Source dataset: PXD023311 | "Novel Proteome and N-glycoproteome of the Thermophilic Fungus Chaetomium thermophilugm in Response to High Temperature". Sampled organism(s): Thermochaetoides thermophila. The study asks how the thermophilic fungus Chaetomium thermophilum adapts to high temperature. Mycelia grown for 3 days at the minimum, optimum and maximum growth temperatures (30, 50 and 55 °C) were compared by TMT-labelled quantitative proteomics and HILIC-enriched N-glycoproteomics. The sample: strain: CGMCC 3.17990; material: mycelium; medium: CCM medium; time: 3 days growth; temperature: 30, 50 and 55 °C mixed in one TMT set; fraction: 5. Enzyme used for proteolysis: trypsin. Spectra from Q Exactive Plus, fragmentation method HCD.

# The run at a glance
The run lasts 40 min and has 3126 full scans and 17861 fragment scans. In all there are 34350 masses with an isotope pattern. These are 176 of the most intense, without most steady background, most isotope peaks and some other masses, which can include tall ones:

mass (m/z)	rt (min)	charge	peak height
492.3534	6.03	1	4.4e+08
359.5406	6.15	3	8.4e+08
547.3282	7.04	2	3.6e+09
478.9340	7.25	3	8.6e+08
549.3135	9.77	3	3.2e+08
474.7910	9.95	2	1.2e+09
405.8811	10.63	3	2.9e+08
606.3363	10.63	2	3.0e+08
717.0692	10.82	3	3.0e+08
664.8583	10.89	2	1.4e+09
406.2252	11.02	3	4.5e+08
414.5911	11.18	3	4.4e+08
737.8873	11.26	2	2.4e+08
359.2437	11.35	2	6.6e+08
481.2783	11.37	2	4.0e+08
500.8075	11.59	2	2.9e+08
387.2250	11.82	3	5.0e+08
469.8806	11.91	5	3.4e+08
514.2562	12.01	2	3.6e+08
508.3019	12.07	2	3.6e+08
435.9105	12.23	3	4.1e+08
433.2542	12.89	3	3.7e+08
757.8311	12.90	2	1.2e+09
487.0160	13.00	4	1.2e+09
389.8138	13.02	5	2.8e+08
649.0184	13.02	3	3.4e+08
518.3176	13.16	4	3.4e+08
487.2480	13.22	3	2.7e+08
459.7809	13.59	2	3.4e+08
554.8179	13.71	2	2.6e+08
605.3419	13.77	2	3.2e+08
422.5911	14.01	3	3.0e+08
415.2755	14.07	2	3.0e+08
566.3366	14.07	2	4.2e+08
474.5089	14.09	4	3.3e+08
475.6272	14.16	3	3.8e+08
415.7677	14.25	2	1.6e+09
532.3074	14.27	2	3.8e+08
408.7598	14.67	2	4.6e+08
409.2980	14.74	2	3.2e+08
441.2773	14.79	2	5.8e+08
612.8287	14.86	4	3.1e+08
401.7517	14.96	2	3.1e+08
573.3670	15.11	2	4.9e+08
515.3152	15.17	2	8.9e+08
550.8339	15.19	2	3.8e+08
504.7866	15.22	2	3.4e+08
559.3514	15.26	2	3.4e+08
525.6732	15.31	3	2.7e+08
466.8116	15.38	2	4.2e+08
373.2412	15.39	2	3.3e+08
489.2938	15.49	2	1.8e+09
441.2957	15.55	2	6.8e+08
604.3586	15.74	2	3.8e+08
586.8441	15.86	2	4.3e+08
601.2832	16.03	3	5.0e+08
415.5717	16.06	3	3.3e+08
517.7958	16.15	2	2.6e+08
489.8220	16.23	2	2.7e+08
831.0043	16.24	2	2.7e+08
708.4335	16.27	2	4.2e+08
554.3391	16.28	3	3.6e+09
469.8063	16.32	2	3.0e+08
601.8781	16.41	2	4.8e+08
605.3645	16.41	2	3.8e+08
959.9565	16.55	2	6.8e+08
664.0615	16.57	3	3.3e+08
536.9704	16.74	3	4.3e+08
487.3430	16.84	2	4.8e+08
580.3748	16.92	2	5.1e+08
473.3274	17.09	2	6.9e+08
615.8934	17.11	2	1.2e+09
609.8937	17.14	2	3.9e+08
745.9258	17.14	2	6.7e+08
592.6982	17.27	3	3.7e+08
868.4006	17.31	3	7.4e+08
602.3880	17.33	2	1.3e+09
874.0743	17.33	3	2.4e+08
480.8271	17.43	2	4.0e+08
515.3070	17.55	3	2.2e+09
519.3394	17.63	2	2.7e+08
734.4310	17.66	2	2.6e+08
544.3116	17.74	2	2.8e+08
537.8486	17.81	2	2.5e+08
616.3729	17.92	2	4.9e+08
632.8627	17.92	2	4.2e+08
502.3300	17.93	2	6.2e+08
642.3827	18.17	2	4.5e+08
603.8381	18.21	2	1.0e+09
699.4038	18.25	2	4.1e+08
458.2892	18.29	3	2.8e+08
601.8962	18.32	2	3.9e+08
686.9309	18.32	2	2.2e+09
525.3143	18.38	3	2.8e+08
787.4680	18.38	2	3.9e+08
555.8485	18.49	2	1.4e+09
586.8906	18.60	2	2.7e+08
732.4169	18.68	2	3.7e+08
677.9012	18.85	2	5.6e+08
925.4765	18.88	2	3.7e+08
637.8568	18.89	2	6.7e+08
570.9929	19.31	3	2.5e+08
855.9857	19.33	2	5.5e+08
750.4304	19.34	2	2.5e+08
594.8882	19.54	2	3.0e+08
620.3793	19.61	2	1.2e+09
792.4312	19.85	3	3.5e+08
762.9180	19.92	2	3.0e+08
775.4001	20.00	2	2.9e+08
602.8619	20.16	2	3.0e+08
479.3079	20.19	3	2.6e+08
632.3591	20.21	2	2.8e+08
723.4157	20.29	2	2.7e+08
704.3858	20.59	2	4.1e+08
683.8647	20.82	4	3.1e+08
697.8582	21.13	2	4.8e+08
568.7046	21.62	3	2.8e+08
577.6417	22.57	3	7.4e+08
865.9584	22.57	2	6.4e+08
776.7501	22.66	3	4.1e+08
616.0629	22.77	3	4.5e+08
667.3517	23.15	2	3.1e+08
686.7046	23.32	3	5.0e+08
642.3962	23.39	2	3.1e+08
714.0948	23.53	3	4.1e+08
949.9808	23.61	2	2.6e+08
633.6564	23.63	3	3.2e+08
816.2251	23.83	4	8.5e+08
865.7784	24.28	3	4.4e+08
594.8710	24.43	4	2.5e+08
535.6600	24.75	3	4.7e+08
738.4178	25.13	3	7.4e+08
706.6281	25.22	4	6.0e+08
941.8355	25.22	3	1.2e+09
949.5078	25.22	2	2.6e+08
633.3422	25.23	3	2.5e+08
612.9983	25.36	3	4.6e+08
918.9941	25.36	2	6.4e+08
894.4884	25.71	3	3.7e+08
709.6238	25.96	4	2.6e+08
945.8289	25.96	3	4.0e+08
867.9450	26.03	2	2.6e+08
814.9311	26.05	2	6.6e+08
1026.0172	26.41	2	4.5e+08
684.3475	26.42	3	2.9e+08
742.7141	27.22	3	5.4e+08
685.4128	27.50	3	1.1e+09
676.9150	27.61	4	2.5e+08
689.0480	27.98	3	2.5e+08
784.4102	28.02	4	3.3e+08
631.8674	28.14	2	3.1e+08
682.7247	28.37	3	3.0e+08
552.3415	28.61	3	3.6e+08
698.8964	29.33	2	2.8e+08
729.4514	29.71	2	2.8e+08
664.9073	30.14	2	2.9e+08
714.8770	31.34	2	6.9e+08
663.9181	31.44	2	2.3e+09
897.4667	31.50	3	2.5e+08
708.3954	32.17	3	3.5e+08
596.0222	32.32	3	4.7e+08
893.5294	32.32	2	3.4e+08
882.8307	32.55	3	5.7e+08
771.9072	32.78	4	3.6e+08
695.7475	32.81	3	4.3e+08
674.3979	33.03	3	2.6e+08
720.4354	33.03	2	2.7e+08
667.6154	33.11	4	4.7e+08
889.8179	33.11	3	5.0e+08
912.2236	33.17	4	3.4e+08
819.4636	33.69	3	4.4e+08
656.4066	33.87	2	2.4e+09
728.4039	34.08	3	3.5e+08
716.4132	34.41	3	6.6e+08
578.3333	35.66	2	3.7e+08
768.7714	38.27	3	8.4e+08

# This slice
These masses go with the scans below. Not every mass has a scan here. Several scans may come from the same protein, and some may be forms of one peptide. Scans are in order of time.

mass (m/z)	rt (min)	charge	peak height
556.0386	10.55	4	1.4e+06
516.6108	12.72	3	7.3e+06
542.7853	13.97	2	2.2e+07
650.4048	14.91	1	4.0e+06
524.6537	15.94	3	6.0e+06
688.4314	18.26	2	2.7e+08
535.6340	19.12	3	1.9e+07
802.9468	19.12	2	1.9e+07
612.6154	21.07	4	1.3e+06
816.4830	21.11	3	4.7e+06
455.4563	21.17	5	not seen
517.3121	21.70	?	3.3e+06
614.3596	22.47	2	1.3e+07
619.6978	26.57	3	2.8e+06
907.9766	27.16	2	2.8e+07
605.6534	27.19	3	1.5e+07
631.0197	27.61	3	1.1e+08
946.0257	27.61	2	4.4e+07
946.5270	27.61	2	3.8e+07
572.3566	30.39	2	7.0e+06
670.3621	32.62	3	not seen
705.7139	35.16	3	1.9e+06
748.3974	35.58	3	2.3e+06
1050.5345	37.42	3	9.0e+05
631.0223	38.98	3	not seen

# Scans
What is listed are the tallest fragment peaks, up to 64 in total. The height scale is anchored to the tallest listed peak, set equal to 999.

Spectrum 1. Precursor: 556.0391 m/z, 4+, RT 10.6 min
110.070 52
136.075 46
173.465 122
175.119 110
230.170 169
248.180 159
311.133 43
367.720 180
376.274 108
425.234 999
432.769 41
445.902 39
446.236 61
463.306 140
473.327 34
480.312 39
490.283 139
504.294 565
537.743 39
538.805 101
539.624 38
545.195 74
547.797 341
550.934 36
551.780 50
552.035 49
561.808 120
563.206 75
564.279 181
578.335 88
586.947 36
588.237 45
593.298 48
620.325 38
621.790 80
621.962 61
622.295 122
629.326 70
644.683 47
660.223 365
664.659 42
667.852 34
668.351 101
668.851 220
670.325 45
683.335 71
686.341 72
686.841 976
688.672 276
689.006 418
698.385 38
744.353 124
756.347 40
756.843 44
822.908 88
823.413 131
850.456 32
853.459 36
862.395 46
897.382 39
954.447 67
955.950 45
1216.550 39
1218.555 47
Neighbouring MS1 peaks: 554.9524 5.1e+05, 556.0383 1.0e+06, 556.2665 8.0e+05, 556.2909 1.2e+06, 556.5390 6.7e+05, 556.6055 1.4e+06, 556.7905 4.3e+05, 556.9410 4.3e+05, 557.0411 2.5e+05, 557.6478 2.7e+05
Proposed peptide: (+229.16)-K(+229.16)YNDDYDDRDSK(+229.16) - very high, 99%
Source protein: Uncharacterized protein (CTHT_0059890, G0SEW0, Chaetomium thermophilum)
Matched peaks:
376.274,y1
463.306,y2
578.335,y3
367.720,y4^2
425.234,y5^2
564.279,y7^2
621.790,y8^2
432.769,b3^2
490.283,b4^2
547.797,b5^2
629.326,b6^2
686.841,b7^2
744.353,b8^2
586.947,b10^3
620.325,b6-H2O^2
551.780,p-NH3^4
136.075,imm Y
230.170,cleaved tag
552.035,p-NH3^4 isotope

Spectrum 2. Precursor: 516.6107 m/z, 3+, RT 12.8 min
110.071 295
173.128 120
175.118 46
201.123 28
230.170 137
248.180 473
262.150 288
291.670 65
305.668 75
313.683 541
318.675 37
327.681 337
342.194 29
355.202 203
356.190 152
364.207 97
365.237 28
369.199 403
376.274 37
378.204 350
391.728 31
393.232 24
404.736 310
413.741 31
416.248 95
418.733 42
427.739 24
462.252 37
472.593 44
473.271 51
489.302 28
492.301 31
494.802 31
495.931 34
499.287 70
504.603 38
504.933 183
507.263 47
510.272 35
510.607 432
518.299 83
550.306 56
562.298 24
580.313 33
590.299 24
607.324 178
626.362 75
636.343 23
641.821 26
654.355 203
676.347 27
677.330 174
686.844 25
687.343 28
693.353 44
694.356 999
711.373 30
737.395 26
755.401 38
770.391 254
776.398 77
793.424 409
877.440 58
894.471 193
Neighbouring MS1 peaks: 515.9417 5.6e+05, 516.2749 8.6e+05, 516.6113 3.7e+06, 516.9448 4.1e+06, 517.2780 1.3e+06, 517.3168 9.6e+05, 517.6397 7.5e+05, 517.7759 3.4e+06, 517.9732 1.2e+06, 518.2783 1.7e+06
Proposed peptide: no peptide assigned

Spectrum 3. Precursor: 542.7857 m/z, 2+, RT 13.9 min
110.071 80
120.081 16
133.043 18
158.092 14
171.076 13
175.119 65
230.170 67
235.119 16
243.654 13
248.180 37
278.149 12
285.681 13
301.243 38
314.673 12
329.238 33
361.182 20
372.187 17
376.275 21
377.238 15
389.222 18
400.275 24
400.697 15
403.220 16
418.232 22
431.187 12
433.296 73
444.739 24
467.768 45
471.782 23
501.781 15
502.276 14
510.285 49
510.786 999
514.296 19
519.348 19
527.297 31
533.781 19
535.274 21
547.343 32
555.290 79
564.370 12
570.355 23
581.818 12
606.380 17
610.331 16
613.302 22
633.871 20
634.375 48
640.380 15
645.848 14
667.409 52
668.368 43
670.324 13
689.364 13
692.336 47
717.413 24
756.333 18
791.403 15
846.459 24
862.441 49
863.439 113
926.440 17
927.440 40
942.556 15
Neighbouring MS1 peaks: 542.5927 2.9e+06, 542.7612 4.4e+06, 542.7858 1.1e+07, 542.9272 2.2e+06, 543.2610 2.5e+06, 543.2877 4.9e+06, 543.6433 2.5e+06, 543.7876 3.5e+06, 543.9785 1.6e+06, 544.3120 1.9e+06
Proposed peptide: (+229.16)-VAFSM(+15.99)ER - high, 90%
Source protein: cellulase (CTHT_0055880, G0SC45, Chaetomium thermophilum)
Matched peaks:
175.119,y1
756.333,y6
329.238,b1
400.275,b2
547.343,b3
634.375,b4
158.092,y1-NH3
692.336,y6-CH4SO
717.413,b5-CH4SO
846.459,b6-CH4SO
301.243,a1
519.348,a3
606.380,a4
510.786,p-CH4SO^2
533.781,p-H2O^2
120.081,imm F
230.170,cleaved tag

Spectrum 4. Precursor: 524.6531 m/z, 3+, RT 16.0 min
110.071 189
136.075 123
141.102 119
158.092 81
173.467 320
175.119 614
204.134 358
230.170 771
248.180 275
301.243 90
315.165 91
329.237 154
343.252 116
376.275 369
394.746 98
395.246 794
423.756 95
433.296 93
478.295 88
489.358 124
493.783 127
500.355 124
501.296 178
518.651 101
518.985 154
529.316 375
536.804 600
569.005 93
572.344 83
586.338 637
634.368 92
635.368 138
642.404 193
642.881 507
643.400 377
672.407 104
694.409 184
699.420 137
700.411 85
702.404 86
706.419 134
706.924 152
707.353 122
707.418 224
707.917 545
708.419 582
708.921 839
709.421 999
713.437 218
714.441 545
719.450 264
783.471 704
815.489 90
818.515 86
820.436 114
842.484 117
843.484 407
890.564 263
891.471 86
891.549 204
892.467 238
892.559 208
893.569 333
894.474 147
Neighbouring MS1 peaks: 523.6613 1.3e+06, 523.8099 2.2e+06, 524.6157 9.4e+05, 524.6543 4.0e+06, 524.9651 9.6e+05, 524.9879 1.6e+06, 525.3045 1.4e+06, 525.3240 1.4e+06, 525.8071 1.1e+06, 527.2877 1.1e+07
Proposed peptide: (+229.16)-K(+229.16)SDGPEVLIR - very high, 98%
Source protein: Peroxisomal ATPase PEX1 (CTHT_0057230, G0SCH3, Chaetomium thermophilum)
Matched peaks:
175.119,y1
500.355,y4
783.471,y7
395.246,b3^2
423.756,b4^2
536.804,b6^2
586.338,b7^2
642.881,b8^2
699.420,b9^2
158.092,y1-NH3
709.421,y6-NH3
634.368,b8-NH3^2
518.651,p-H2O^3
230.170,cleaved tag
518.985,p-H2O^3 isotope

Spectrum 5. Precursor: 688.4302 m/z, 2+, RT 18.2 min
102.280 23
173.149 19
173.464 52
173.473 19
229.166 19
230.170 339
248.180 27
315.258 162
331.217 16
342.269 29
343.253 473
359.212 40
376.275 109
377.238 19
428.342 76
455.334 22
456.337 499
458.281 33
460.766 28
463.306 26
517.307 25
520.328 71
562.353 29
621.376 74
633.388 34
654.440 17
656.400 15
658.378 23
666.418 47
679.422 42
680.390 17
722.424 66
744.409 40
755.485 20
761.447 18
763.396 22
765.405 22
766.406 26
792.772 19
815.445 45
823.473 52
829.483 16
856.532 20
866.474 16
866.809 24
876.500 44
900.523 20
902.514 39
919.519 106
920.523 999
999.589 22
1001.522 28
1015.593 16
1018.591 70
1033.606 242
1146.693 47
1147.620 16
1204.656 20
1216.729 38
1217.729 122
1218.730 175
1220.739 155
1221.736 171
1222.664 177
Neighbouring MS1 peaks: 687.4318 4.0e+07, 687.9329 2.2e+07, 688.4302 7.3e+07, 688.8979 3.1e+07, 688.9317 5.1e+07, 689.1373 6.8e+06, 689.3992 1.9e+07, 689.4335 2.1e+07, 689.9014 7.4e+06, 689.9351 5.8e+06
Proposed peptide: (+229.16)-IIPTTTGSK(+229.16) - very high, 99%
Source protein: Prohibitin (CTHT_0063420, G0SEE1, Chaetomium thermophilum)
Matched peaks:
376.275,y1
463.306,y2
520.328,y3
621.376,y4
722.424,y5
823.473,y6
920.523,y7
460.766,y7^2
1033.606,y8
517.307,y8^2
343.253,b1
456.337,b2
654.440,b4
755.485,b5
856.532,b6
902.514,y7-H2O
1015.593,y8-H2O
315.258,a1
428.342,a2
679.422,p-H2O^2
230.170,cleaved tag

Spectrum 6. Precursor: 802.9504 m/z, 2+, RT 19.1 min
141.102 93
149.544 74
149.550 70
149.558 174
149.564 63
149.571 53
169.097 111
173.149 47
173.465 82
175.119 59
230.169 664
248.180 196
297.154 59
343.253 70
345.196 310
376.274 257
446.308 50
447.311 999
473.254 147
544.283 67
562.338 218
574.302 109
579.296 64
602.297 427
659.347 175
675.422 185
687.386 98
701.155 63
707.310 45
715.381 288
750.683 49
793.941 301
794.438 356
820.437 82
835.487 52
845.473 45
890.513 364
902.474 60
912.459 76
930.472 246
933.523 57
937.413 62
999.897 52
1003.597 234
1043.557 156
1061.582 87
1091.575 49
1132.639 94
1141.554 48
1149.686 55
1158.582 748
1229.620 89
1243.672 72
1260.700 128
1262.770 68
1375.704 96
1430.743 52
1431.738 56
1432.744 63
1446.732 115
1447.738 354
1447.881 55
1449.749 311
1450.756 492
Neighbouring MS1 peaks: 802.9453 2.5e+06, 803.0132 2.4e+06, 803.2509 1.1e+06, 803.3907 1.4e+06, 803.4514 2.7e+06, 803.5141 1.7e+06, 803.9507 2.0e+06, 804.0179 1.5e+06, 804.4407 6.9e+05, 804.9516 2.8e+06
Proposed peptide: (+229.16)-DQELSQLDAK(+229.16) - very high, 99%
Source protein: Uncharacterized protein (CTHT_0024800, G0S5M5, Chaetomium thermophilum)
Matched peaks:
376.274,y1
447.311,y2
562.338,y3
675.422,y4
890.513,y6
1003.597,y7
1132.639,y8
1260.700,y9
345.196,b1
473.254,b2
602.297,b3
715.381,b4
930.472,b6
1043.557,b7
1158.582,b8
1229.620,b9
1243.672,y9-NH3
912.459,b6-H2O
1141.554,b8-NH3
574.302,a3
687.386,a4
902.474,a6
793.941,p-H2O^2
794.438,p-NH3^2
230.169,cleaved tag

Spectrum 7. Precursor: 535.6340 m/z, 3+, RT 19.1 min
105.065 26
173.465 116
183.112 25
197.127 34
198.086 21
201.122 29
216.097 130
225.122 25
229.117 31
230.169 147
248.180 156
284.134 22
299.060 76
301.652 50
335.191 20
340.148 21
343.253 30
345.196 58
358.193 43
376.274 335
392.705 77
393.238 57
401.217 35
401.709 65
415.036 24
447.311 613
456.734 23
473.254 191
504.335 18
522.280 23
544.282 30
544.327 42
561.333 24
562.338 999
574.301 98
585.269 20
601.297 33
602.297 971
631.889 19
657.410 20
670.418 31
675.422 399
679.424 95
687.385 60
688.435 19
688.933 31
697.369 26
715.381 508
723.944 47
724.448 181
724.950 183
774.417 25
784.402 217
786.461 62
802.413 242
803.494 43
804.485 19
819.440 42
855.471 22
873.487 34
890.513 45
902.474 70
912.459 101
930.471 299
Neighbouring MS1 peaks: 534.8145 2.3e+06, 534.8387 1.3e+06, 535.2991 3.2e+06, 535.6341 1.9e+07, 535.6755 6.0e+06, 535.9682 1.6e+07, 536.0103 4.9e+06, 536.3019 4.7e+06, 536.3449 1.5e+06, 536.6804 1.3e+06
The same neutral mass as scan 6, in a different charge state and at about the same time. Recurring here: that scan's b3, b4, b6, y1, y2, y3, y4 and y6.
Proposed peptide: (+229.16)-DQELSQLDAK(+229.16) - very high, 99%
Source protein: Uncharacterized protein (CTHT_0024800, G0S5M5, Chaetomium thermophilum)
Matched peaks:
376.274,y1
447.311,y2
562.338,y3
675.422,y4
890.513,y6
345.196,b1
473.254,b2
602.297,b3
715.381,b4
802.413,b5
930.471,b6
544.327,y3-H2O
657.410,y4-H2O
786.461,y5-NH3
393.238,y5-H2O^2
873.487,y6-NH3
585.269,b3-NH3
697.369,b4-H2O
784.402,b5-H2O
912.459,b6-H2O
574.301,a3
687.385,a4
774.417,a5
902.474,a6
183.112,internal LS-H2O
198.086,internal SQ-H2O
201.122,internal LS
216.097,internal SQ
229.117,internal LD
230.169,cleaved tag

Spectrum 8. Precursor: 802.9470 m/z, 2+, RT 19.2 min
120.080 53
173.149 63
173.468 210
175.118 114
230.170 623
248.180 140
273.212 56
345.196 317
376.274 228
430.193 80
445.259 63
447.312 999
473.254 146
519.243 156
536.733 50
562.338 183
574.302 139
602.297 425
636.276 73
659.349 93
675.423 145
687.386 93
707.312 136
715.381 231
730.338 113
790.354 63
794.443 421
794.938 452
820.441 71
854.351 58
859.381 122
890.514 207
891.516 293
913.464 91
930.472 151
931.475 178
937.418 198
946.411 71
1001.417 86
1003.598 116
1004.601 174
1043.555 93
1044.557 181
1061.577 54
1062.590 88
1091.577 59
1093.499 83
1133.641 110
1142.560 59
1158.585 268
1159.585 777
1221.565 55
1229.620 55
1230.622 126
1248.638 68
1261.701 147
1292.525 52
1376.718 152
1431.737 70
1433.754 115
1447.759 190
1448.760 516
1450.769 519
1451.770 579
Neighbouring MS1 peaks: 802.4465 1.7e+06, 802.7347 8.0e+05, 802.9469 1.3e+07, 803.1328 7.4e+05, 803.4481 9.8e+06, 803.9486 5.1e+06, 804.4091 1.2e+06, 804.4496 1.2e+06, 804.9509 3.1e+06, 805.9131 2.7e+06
The same neutral mass as scan 7, at another charge and at about the same time. Shared peaks include scan 7's b3, b4, b6, y1, y2, y3, y4 and y6.
Proposed peptide: (+229.16)-DQELSQLDAK(+229.16) - very high, 99%
Source protein: Uncharacterized protein (CTHT_0024800, G0S5M5, Chaetomium thermophilum)
Matched peaks:
376.274,y1
447.312,y2
562.338,y3
675.423,y4
890.514,y6
1003.598,y7
345.196,b1
473.254,b2
602.297,b3
715.381,b4
930.472,b6
1043.555,b7
1158.585,b8
1229.620,b9
445.259,a2
574.302,a3
687.386,a4
230.170,cleaved tag
931.475,b6 isotope

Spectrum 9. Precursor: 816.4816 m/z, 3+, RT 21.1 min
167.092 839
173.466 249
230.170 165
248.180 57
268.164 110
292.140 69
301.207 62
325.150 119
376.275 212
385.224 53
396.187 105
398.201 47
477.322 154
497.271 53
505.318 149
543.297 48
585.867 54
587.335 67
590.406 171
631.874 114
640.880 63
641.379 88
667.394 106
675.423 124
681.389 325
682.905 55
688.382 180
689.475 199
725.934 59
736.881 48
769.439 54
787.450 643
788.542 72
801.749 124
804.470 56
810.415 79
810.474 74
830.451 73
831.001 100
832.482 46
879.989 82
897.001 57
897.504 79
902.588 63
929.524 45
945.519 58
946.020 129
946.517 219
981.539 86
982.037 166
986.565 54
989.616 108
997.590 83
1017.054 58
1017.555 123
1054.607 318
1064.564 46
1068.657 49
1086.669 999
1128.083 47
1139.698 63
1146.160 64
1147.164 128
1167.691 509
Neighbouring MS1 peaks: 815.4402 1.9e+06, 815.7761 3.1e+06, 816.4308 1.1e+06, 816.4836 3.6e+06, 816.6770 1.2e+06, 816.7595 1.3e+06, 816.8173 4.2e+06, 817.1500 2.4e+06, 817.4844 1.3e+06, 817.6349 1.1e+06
Proposed peptide: (+229.16)-ATGQTVPIGIH(+57.02)PSNVVITK(+229.16) - high, 90%
Source protein: 60S ribosomal protein L26-like protein (CTHT_0007360, G0RYN9, Chaetomium thermophilum)
Matched peaks:
376.275,y1
477.322,y2
590.406,y3
689.475,y4
788.542,y5
902.588,y6
989.616,y7
1086.669,y8
640.880,y9^2
725.934,y11^2
831.001,y13^2
301.207,b1
587.335,b4
688.382,b5
787.450,b6
997.590,b8
1054.607,b9
1167.691,b10
681.389,b11^2
830.451,b14^2
879.989,b15^2
929.524,b16^2
1068.657,y8-H2O
631.874,y9-H2O^2
986.565,y16-NH3^2
769.439,b6-H2O
1139.698,a10
810.474,p-H2O^3
268.164,internal PIG
292.140,internal H(+57.02)P
398.201,internal PSNV
497.271,internal PSNVV
230.170,cleaved tag
641.379,y9^2 isotope

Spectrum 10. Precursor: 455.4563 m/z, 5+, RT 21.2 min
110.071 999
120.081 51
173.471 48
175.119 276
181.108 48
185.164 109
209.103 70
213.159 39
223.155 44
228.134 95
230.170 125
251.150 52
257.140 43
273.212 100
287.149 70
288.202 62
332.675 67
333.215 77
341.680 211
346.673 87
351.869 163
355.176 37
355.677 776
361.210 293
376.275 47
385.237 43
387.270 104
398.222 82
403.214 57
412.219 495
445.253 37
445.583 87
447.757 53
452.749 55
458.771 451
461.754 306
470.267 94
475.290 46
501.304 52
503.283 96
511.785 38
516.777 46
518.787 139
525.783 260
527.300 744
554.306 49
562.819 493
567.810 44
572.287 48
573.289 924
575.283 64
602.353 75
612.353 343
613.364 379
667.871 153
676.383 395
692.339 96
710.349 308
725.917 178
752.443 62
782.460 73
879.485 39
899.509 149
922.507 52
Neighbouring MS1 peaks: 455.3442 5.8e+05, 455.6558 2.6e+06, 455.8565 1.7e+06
Proposed peptide: (+229.16)-MPDHLVQVAHFRPEVLR - very high, 99%
Source protein: Uncharacterized protein (CTHT_0024800, G0S5M5, Chaetomium thermophilum)
Matched peaks:
175.119,y1
288.202,y2
387.270,y3
613.364,y5
385.237,y6^2
458.771,y7^2
527.300,y8^2
351.869,y8^3
562.819,y9^2
612.353,y10^2
676.383,y11^2
725.917,y12^2
782.460,y13^2
361.210,b1
573.289,b3
710.349,b4
355.677,b4^2
412.219,b5^2
922.507,b6
461.754,b6^2
525.783,b7^2
554.306,b12^3
752.443,y6-NH3
899.509,y7-NH3
518.787,y8-NH3^2
667.871,y11-NH3^2
692.339,b4-H2O
346.673,b4-H2O^2
403.214,b5-H2O^2
452.749,b6-H2O^2
516.777,b7-H2O^2
333.215,a1
181.108,internal AH-CO
185.164,internal LV-CO
209.103,internal AH
213.159,internal LV
223.155,internal HL-CO
228.134,internal VQ
251.150,internal HL
110.071,imm H
120.081,imm F
230.170,cleaved tag

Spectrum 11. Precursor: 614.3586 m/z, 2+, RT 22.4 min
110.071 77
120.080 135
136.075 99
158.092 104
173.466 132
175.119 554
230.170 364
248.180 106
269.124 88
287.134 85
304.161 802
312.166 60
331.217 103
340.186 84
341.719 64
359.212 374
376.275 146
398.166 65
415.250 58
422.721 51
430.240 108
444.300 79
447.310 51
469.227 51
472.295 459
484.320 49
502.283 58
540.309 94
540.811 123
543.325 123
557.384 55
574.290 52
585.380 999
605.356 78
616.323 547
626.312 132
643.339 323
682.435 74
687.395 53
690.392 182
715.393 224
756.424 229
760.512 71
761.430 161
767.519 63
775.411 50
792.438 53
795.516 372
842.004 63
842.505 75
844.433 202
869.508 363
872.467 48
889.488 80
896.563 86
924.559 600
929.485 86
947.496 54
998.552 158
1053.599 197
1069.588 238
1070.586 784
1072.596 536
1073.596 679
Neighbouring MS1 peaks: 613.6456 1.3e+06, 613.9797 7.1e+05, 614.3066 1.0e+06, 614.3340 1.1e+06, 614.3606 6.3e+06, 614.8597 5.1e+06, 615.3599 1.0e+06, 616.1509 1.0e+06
Proposed peptide: (+229.16)-EILPLEER - very high, 99%
Source protein: Protein transport protein sec16 (CTHT_0067660, G0SGV0, Chaetomium thermophilum)
Matched peaks:
175.119,y1
304.161,y2
643.339,y5
756.424,y6
869.508,y7
359.212,b1
472.295,b2
585.380,b3
682.435,b4
795.516,b5
924.559,b6
1053.599,b7
158.092,y1-NH3
287.134,y2-NH3
626.312,y5-NH3
331.217,a1
444.300,a2
557.384,a3
767.519,a5
896.563,a6
605.356,p-H2O^2
340.186,internal PLE
469.227,internal PLEE
230.170,cleaved tag

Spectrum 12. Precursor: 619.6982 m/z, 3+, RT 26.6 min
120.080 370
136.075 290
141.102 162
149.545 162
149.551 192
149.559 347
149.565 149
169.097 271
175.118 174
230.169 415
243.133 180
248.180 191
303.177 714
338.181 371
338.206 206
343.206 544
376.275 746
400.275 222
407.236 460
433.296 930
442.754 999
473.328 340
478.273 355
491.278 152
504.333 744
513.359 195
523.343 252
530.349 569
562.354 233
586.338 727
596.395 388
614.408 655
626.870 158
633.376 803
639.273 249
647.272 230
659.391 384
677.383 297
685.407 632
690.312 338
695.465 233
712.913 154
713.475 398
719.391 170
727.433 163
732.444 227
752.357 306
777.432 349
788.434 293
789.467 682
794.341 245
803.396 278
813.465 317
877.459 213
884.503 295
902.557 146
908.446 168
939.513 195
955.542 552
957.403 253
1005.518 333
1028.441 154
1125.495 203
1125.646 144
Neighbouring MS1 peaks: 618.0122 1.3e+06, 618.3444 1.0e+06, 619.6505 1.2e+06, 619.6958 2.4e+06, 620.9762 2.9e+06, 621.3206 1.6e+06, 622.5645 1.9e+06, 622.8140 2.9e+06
Proposed peptide: (+229.16)-GVAEVQAALGVEAGK(+229.16) - very high, 99%
Source protein: Elongation factor 1 alpha-like protein (CTHT_0044210, G0S917, Chaetomium thermophilum)
Matched peaks:
376.275,y1
433.296,y2
504.333,y3
633.376,y4
732.444,y5
789.467,y6
902.557,y7
491.278,y13^3
586.338,b4
685.407,b5
813.465,b6
884.503,b7
955.542,b8
1125.646,b10
777.432,y14-NH3^2
230.169,cleaved tag

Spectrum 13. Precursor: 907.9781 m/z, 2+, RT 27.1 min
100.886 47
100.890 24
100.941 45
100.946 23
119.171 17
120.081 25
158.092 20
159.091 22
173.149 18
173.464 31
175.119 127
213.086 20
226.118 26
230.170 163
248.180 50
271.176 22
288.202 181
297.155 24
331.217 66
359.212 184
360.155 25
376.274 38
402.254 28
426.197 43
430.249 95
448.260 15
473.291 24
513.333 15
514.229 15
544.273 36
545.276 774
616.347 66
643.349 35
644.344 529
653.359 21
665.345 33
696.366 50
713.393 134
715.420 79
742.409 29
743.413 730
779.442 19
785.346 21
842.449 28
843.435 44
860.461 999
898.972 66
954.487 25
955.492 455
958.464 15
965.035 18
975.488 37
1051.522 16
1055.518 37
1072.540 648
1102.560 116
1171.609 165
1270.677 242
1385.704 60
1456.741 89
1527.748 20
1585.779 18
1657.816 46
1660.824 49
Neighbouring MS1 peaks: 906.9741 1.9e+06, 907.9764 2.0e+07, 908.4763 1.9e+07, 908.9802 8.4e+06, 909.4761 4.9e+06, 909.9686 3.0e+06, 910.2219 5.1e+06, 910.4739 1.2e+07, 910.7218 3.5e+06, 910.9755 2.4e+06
Proposed peptide: (+229.16)-EADVVPDFPGAAELR - very high, 99%
Source protein: Uncharacterized protein (CTHT_0024800, G0S5M5, Chaetomium thermophilum)
Matched peaks:
175.119,y1
288.202,y2
713.393,y7
860.461,y8
975.488,y9
1072.540,y10
1171.609,y11
1270.677,y12
1385.704,y13
1456.741,y14
359.212,b1
430.249,b2
545.276,b3
644.344,b4
743.413,b5
955.492,b7
1102.560,b8
1527.748,b13
158.092,y1-NH3
271.176,y2-NH3
696.366,y7-NH3
842.449,y8-H2O
843.435,y8-NH3
958.464,y9-NH3
1055.518,y10-NH3
331.217,a1
402.254,a2
616.347,a4
715.420,a5
898.972,p-H2O^2
213.086,internal PD
226.118,internal PGA
297.155,internal PGAA
360.155,internal PDF
426.197,internal PGAAE
514.229,internal PDFPG
120.081,imm F
230.170,cleaved tag

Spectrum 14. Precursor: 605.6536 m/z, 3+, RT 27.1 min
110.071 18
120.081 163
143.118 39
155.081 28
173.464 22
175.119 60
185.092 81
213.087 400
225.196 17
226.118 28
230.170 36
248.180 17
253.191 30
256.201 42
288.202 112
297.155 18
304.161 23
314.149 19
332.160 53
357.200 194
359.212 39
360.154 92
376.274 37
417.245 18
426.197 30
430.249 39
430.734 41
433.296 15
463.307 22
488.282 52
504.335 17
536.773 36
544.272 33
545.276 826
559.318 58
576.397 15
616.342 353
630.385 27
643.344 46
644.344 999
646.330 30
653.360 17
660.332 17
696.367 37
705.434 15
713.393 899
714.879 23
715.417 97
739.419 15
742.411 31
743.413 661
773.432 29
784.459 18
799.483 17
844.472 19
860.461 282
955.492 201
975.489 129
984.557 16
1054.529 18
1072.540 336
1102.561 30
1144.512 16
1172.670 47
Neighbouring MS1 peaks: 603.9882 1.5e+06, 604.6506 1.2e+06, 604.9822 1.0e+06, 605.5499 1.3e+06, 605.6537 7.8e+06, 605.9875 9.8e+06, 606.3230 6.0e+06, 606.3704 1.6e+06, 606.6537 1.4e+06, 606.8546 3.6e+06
The same neutral mass as scan 13, in a different charge state and at about the same time. Shared peaks include that scan's b7, b8, y1, y2, y7, y8, y9 and y10.
Proposed peptide: (+229.16)-EADVVPDFPGAAELR - very high, 99%
Source protein: Uncharacterized protein (CTHT_0024800, G0S5M5, Chaetomium thermophilum)
Matched peaks:
175.119,y1
288.202,y2
417.245,y3
488.282,y4
559.318,y5
616.342,y6
713.393,y7
357.200,y7^2
860.461,y8
430.734,y8^2
975.489,y9
1072.540,y10
536.773,y10^2
359.212,b1
430.249,b2
545.276,b3
644.344,b4
743.413,b5
955.492,b7
1102.561,b8
696.367,y7-NH3
1054.529,y10-H2O
715.417,a5
155.081,internal PG
185.092,internal PD-CO
213.087,internal PD
226.118,internal PGA
297.155,internal PGAA
360.154,internal PDF
426.197,internal PGAAE
120.081,imm F
230.170,cleaved tag

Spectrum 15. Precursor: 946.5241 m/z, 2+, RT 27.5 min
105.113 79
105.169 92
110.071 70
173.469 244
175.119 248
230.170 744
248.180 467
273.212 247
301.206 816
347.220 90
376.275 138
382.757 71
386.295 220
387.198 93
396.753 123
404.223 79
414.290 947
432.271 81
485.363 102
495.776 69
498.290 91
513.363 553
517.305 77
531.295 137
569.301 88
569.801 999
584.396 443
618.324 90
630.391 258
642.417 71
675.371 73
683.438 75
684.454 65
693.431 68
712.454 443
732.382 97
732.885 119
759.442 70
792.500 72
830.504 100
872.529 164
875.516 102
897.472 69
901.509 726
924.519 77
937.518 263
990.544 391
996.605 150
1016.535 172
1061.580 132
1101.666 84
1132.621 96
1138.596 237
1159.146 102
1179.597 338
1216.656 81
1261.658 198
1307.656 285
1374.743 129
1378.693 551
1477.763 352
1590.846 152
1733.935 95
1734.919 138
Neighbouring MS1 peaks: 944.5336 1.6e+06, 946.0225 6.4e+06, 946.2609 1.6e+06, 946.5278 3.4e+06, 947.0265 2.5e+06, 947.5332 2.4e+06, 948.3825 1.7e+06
Proposed peptide: (+229.16)-AIVAQYDAAELITQR isolated at M+1 - very high, 99%
Source protein: Prohibitin (CTHT_0063420, G0SEE1, Chaetomium thermophilum)
Matched peaks:
175.119,y1
404.223,y3
517.305,y4
630.391,y5
901.509,y8
1016.535,y9
1179.597,y10
1307.656,y11
1378.693,y12
1477.763,y13
1590.846,y14
301.206,b1
414.290,b2
513.363,b3
584.396,b4
712.454,b5
875.516,b6
990.544,b7
1061.580,b8
1132.621,b9
1261.658,b10
1374.743,b11
387.198,y3-NH3
273.212,a1
386.295,a2
485.363,a3
684.454,a5
937.518,p-NH3^2
230.170,cleaved tag

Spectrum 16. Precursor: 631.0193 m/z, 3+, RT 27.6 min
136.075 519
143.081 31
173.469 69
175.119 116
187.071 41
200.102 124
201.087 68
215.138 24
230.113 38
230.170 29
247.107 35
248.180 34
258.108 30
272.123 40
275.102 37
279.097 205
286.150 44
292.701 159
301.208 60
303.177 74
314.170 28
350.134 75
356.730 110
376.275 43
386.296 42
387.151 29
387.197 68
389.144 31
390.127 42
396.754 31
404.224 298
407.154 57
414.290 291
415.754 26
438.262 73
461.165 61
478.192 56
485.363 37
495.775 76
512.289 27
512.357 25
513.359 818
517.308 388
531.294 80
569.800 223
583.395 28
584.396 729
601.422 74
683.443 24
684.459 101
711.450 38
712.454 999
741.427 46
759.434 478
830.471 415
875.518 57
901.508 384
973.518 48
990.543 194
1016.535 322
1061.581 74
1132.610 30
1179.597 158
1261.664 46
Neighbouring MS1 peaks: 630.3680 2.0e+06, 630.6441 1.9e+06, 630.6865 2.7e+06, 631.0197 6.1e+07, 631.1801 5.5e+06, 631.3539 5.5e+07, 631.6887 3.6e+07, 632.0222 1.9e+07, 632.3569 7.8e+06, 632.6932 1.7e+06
Proposed peptide: (+229.16)-AIVAQYDAAELITQR - very high, 99%
Source protein: Prohibitin (CTHT_0063420, G0SEE1, Chaetomium thermophilum)
Matched peaks:
175.119,y1
303.177,y2
404.224,y3
517.308,y4
759.434,y6
830.471,y7
901.508,y8
1016.535,y9
1179.597,y10
301.208,b1
414.290,b2
513.359,b3
584.396,b4
712.454,b5
875.518,b6
990.543,b7
1061.581,b8
1132.610,b9
1261.664,b10
286.150,y2-NH3
387.197,y3-NH3
741.427,y6-H2O
973.518,b7-NH3
386.296,a2
485.363,a3
684.459,a5
143.081,internal AA
187.071,internal DA
200.102,internal AQ
201.087,internal AE
215.138,internal IT
230.113,internal TQ
258.108,internal DAA
272.123,internal AAE
279.097,internal YD
314.170,internal AEL
350.134,internal YDA
387.151,internal DAAE
407.154,internal QYD
478.192,internal AQYD
136.075,imm Y
230.170,cleaved tag

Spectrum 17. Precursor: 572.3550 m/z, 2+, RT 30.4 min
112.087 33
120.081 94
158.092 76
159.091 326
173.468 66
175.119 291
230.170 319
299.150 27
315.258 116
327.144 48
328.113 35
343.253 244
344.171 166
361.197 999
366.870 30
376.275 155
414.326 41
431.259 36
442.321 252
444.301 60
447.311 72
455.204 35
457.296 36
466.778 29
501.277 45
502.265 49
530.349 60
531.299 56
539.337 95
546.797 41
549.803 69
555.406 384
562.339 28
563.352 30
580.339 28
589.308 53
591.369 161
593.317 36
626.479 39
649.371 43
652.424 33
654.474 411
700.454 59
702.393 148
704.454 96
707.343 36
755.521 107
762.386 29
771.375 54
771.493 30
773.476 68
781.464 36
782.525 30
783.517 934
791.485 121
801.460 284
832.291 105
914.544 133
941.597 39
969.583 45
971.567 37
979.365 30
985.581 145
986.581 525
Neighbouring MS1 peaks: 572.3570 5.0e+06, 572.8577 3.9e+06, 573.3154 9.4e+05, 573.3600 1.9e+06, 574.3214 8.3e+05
Proposed peptide: (+229.16)-LVLVEWR - very high, 99%
Source protein: Protein kinase domain-containing protein (CTHT_0036940, G0S7N3, Chaetomium thermophilum)
Matched peaks:
175.119,y1
361.197,y2
589.308,y4
702.393,y5
801.460,y6
343.253,b1
442.321,b2
555.406,b3
654.474,b4
783.517,b5
158.092,y1-NH3
344.171,y2-NH3
315.258,a1
414.326,a2
626.479,a4
755.521,a5
563.352,p-H2O^2
112.087,imm R-NH3
159.091,imm W
230.170,cleaved tag

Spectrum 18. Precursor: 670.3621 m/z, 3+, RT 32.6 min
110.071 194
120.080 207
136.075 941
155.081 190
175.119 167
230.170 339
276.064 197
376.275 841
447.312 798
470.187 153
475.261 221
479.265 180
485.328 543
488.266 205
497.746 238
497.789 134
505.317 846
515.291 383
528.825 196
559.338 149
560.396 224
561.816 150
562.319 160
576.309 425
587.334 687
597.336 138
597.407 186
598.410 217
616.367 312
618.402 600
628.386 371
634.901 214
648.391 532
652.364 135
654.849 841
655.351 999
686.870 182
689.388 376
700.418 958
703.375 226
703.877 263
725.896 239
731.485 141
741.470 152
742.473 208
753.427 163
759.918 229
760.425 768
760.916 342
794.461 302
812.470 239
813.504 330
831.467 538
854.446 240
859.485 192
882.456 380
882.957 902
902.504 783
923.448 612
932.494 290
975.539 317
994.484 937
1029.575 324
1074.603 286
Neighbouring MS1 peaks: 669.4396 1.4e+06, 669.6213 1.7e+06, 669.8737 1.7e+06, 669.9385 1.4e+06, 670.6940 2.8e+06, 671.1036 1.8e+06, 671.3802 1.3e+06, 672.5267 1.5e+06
Proposed peptide: (+229.16)-ALAYC(+57.02)DAIAAAITAQTR - very high, 99%
Source protein: Protein transport protein sec16 (CTHT_0067660, G0SGV0, Chaetomium thermophilum)
Matched peaks:
175.119,y1
475.261,y4
576.309,y5
689.388,y6
760.425,y7
831.467,y8
902.504,y9
485.328,b3
648.391,b4
923.448,b6
994.484,b7
136.075,imm Y
230.170,cleaved tag

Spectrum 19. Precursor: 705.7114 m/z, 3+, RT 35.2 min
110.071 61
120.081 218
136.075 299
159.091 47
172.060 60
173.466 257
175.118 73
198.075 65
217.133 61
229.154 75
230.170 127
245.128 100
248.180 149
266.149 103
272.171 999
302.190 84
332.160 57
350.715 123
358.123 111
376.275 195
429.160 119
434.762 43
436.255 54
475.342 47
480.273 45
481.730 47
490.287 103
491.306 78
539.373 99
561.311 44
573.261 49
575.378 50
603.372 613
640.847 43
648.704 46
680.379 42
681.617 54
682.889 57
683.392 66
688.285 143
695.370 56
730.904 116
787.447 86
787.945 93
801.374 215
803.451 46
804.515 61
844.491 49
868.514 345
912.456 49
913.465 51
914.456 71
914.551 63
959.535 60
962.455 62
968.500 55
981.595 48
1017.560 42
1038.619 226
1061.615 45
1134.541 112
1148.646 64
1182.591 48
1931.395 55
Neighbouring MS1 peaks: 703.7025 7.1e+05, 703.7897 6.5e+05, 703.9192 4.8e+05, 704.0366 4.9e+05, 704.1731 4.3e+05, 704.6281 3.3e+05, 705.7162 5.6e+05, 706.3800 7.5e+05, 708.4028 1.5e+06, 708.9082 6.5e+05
Proposed peptide: (+229.16)-M(+15.99)LLPPAIGYILDDADPR - high, 90%
Source protein: Protein kinase domain-containing protein (CTHT_0036940, G0S7N3, Chaetomium thermophilum)
Matched peaks:
175.118,y1
272.171,y2
573.261,y5
688.285,y6
801.374,y7
914.456,y8
1134.541,y10
490.287,b2
603.372,b3
868.514,b6
981.595,b7
1038.619,b8
539.373,b3-CH4SO
804.515,b6-CH4SO
575.378,a3
266.149,internal PPA
436.255,internal PPAIG
136.075,imm Y
230.170,cleaved tag

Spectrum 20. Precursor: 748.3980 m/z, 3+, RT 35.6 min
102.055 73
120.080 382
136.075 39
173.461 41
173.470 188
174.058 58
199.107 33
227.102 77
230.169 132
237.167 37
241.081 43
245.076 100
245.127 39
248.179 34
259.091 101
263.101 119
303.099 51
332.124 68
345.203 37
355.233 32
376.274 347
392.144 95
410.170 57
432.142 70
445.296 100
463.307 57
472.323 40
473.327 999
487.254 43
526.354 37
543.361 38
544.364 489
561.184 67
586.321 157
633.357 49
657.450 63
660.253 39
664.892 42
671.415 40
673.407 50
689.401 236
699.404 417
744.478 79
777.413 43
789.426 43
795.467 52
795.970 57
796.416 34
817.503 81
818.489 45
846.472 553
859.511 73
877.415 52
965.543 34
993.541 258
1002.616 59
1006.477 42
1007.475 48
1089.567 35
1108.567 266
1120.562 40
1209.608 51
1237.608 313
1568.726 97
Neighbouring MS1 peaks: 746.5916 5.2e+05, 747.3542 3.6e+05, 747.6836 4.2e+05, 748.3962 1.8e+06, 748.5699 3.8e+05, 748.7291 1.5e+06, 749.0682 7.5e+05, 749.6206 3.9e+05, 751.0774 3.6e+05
Proposed peptide: (+229.16)-PC(+57.02)VLFFDEFDSIAPK(+229.16) - very high, 99%
Source protein: Peroxisomal ATPase PEX1 (CTHT_0057230, G0SCH3, Chaetomium thermophilum)
Matched peaks:
376.274,y1
473.327,y2
237.167,y2^2
544.364,y3
657.450,y4
744.478,y5
859.511,y6
487.254,b2
586.321,b3
699.404,b4
846.472,b5
993.541,b6
1108.567,b7
1237.608,b8
526.354,y3-H2O
1568.726,b11-H2O
965.543,a6
1209.608,a8
245.076,internal DE
263.101,internal FD
392.144,internal FDE
410.170,internal FFD
102.055,imm E
120.080,imm F
230.169,cleaved tag

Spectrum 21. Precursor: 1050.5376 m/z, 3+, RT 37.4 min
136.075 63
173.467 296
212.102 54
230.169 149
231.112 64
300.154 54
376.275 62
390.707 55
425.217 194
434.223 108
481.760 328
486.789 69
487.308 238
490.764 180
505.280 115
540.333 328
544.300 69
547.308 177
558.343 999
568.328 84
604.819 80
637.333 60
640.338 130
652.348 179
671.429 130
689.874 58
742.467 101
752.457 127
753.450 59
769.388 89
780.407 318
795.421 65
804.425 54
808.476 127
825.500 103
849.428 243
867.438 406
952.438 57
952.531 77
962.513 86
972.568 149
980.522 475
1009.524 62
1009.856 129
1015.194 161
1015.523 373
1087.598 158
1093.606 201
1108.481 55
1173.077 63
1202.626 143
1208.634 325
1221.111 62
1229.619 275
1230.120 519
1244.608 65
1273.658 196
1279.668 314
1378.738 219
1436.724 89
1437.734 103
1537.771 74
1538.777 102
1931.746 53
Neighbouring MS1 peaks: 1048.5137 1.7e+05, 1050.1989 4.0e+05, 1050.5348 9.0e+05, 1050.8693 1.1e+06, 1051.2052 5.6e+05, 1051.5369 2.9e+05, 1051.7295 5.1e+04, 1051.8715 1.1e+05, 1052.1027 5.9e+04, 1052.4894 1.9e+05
Proposed peptide: unassigned

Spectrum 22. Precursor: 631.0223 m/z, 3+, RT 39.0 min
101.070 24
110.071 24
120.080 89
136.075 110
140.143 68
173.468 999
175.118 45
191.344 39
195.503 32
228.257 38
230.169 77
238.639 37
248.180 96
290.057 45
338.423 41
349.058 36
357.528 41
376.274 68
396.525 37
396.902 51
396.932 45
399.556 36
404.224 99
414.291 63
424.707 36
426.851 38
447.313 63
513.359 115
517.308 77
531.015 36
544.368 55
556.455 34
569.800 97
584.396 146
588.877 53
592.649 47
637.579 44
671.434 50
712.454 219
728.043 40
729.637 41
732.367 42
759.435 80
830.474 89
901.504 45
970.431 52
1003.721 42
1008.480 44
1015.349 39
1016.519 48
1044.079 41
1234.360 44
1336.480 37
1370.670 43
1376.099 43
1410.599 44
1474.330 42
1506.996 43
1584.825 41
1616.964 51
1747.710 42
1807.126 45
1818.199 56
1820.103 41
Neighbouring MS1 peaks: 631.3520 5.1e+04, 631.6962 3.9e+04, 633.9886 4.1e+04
The same precursor as scan 16, but 11 min later. The peaks in common include scan 16's b4, b5, y1, y3, y4, y6, y7 and y8.
Proposed peptide: (+229.16)-AIVAQYDAAELITQR - very high, 99%
Source protein: Prohibitin (CTHT_0063420, G0SEE1, Chaetomium thermophilum)
Matched peaks:
175.118,y1
404.224,y3
517.308,y4
759.435,y6
830.474,y7
901.504,y8
414.291,b2
513.359,b3
584.396,b4
712.454,b5
101.070,imm Q
136.075,imm Y
230.169,cleaved tag

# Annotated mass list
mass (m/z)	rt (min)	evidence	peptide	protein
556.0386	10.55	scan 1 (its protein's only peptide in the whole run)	(+229.16)-K(+229.16)YNDDYDDRDSK(+229.16)	Uncharacterized protein (G0SEW0) (rests on one peptide)
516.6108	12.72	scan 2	no label	-
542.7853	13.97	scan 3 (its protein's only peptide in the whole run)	(+229.16)-VAFSM(+15.99)ER	cellulase (G0SC45) (rests on one peptide)
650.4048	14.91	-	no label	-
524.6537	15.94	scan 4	(+229.16)-K(+229.16)SDGPEVLIR	Peroxisomal ATPase PEX1 (G0SCH3)
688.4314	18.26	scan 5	(+229.16)-IIPTTTGSK(+229.16)	Prohibitin (G0SEE1)
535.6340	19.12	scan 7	(+229.16)-DQELSQLDAK(+229.16)	Uncharacterized protein (G0S5M5)
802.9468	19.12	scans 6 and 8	(+229.16)-DQELSQLDAK(+229.16)	Uncharacterized protein (G0S5M5)
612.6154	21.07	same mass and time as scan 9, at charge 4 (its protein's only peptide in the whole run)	(+229.16)-ATGQTVPIGIH(+57.02)PSNVVITK(+229.16)	60S ribosomal protein L26-like protein (G0RYN9) (rests on one peptide)
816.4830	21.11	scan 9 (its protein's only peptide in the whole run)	(+229.16)-ATGQTVPIGIH(+57.02)PSNVVITK(+229.16)	60S ribosomal protein L26-like protein (G0RYN9) (rests on one peptide)
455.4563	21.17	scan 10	(+229.16)-MPDHLVQVAHFRPEVLR	Uncharacterized protein (G0S5M5)
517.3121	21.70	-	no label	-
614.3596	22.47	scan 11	(+229.16)-EILPLEER	Protein transport protein sec16 (G0SGV0)
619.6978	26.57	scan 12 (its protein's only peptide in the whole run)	(+229.16)-GVAEVQAALGVEAGK(+229.16)	Elongation factor 1 alpha-like protein (G0S917) (rests on one peptide)
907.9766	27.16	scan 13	(+229.16)-EADVVPDFPGAAELR	Uncharacterized protein (G0S5M5)
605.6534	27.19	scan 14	(+229.16)-EADVVPDFPGAAELR	Uncharacterized protein (G0S5M5)
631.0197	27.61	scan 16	(+229.16)-AIVAQYDAAELITQR	Prohibitin (G0SEE1)
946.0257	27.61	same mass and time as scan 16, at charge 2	(+229.16)-AIVAQYDAAELITQR	Prohibitin (G0SEE1)
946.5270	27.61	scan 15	(+229.16)-AIVAQYDAAELITQR isolated at M+1	Prohibitin (G0SEE1)
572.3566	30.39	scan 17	(+229.16)-LVLVEWR	Protein kinase domain-containing protein (G0S7N3)
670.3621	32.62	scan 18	(+229.16)-ALAYC(+57.02)DAIAAAITAQTR	Protein transport protein sec16 (G0SGV0)
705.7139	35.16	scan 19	(+229.16)-M(+15.99)LLPPAIGYILDDADPR	Protein kinase domain-containing protein (G0S7N3)
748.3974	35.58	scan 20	(+229.16)-PC(+57.02)VLFFDEFDSIAPK(+229.16)	Peroxisomal ATPase PEX1 (G0SCH3)
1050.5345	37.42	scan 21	no label	-
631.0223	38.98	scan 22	(+229.16)-AIVAQYDAAELITQR	Prohibitin (G0SEE1)

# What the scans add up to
- Scans 4 and 20: 2 peptides of Peroxisomal ATPase PEX1 (CTHT_0057230, G0SCH3, Chaetomium thermophilum). These scans cover residues 969-983 and 1203-1212 of its 1266 residues.
- Scans 5, 15, 16 and 22: 2 peptides of Prohibitin (CTHT_0063420, G0SEE1, Chaetomium thermophilum). These scans cover residues 75-83 and 129-143 of its 276 residues.
- Scans 6, 7, 8, 10, 13 and 14: 3 peptides of Uncharacterized protein (CTHT_0024800, G0S5M5, Chaetomium thermophilum). These scans cover residues 220-234, 359-375 and 413-422 of its 447 residues.
- Scans 11 and 18: 2 peptides of Protein transport protein sec16 (CTHT_0067660, G0SGV0, Chaetomium thermophilum). These scans cover residues 1217-1224 and 1589-1605 of its 2320 residues.
- Scans 17 and 19: 2 peptides of Protein kinase domain-containing protein (CTHT_0036940, G0S7N3, Chaetomium thermophilum). These scans cover residues 293-299 and 329-345 of its 676 residues.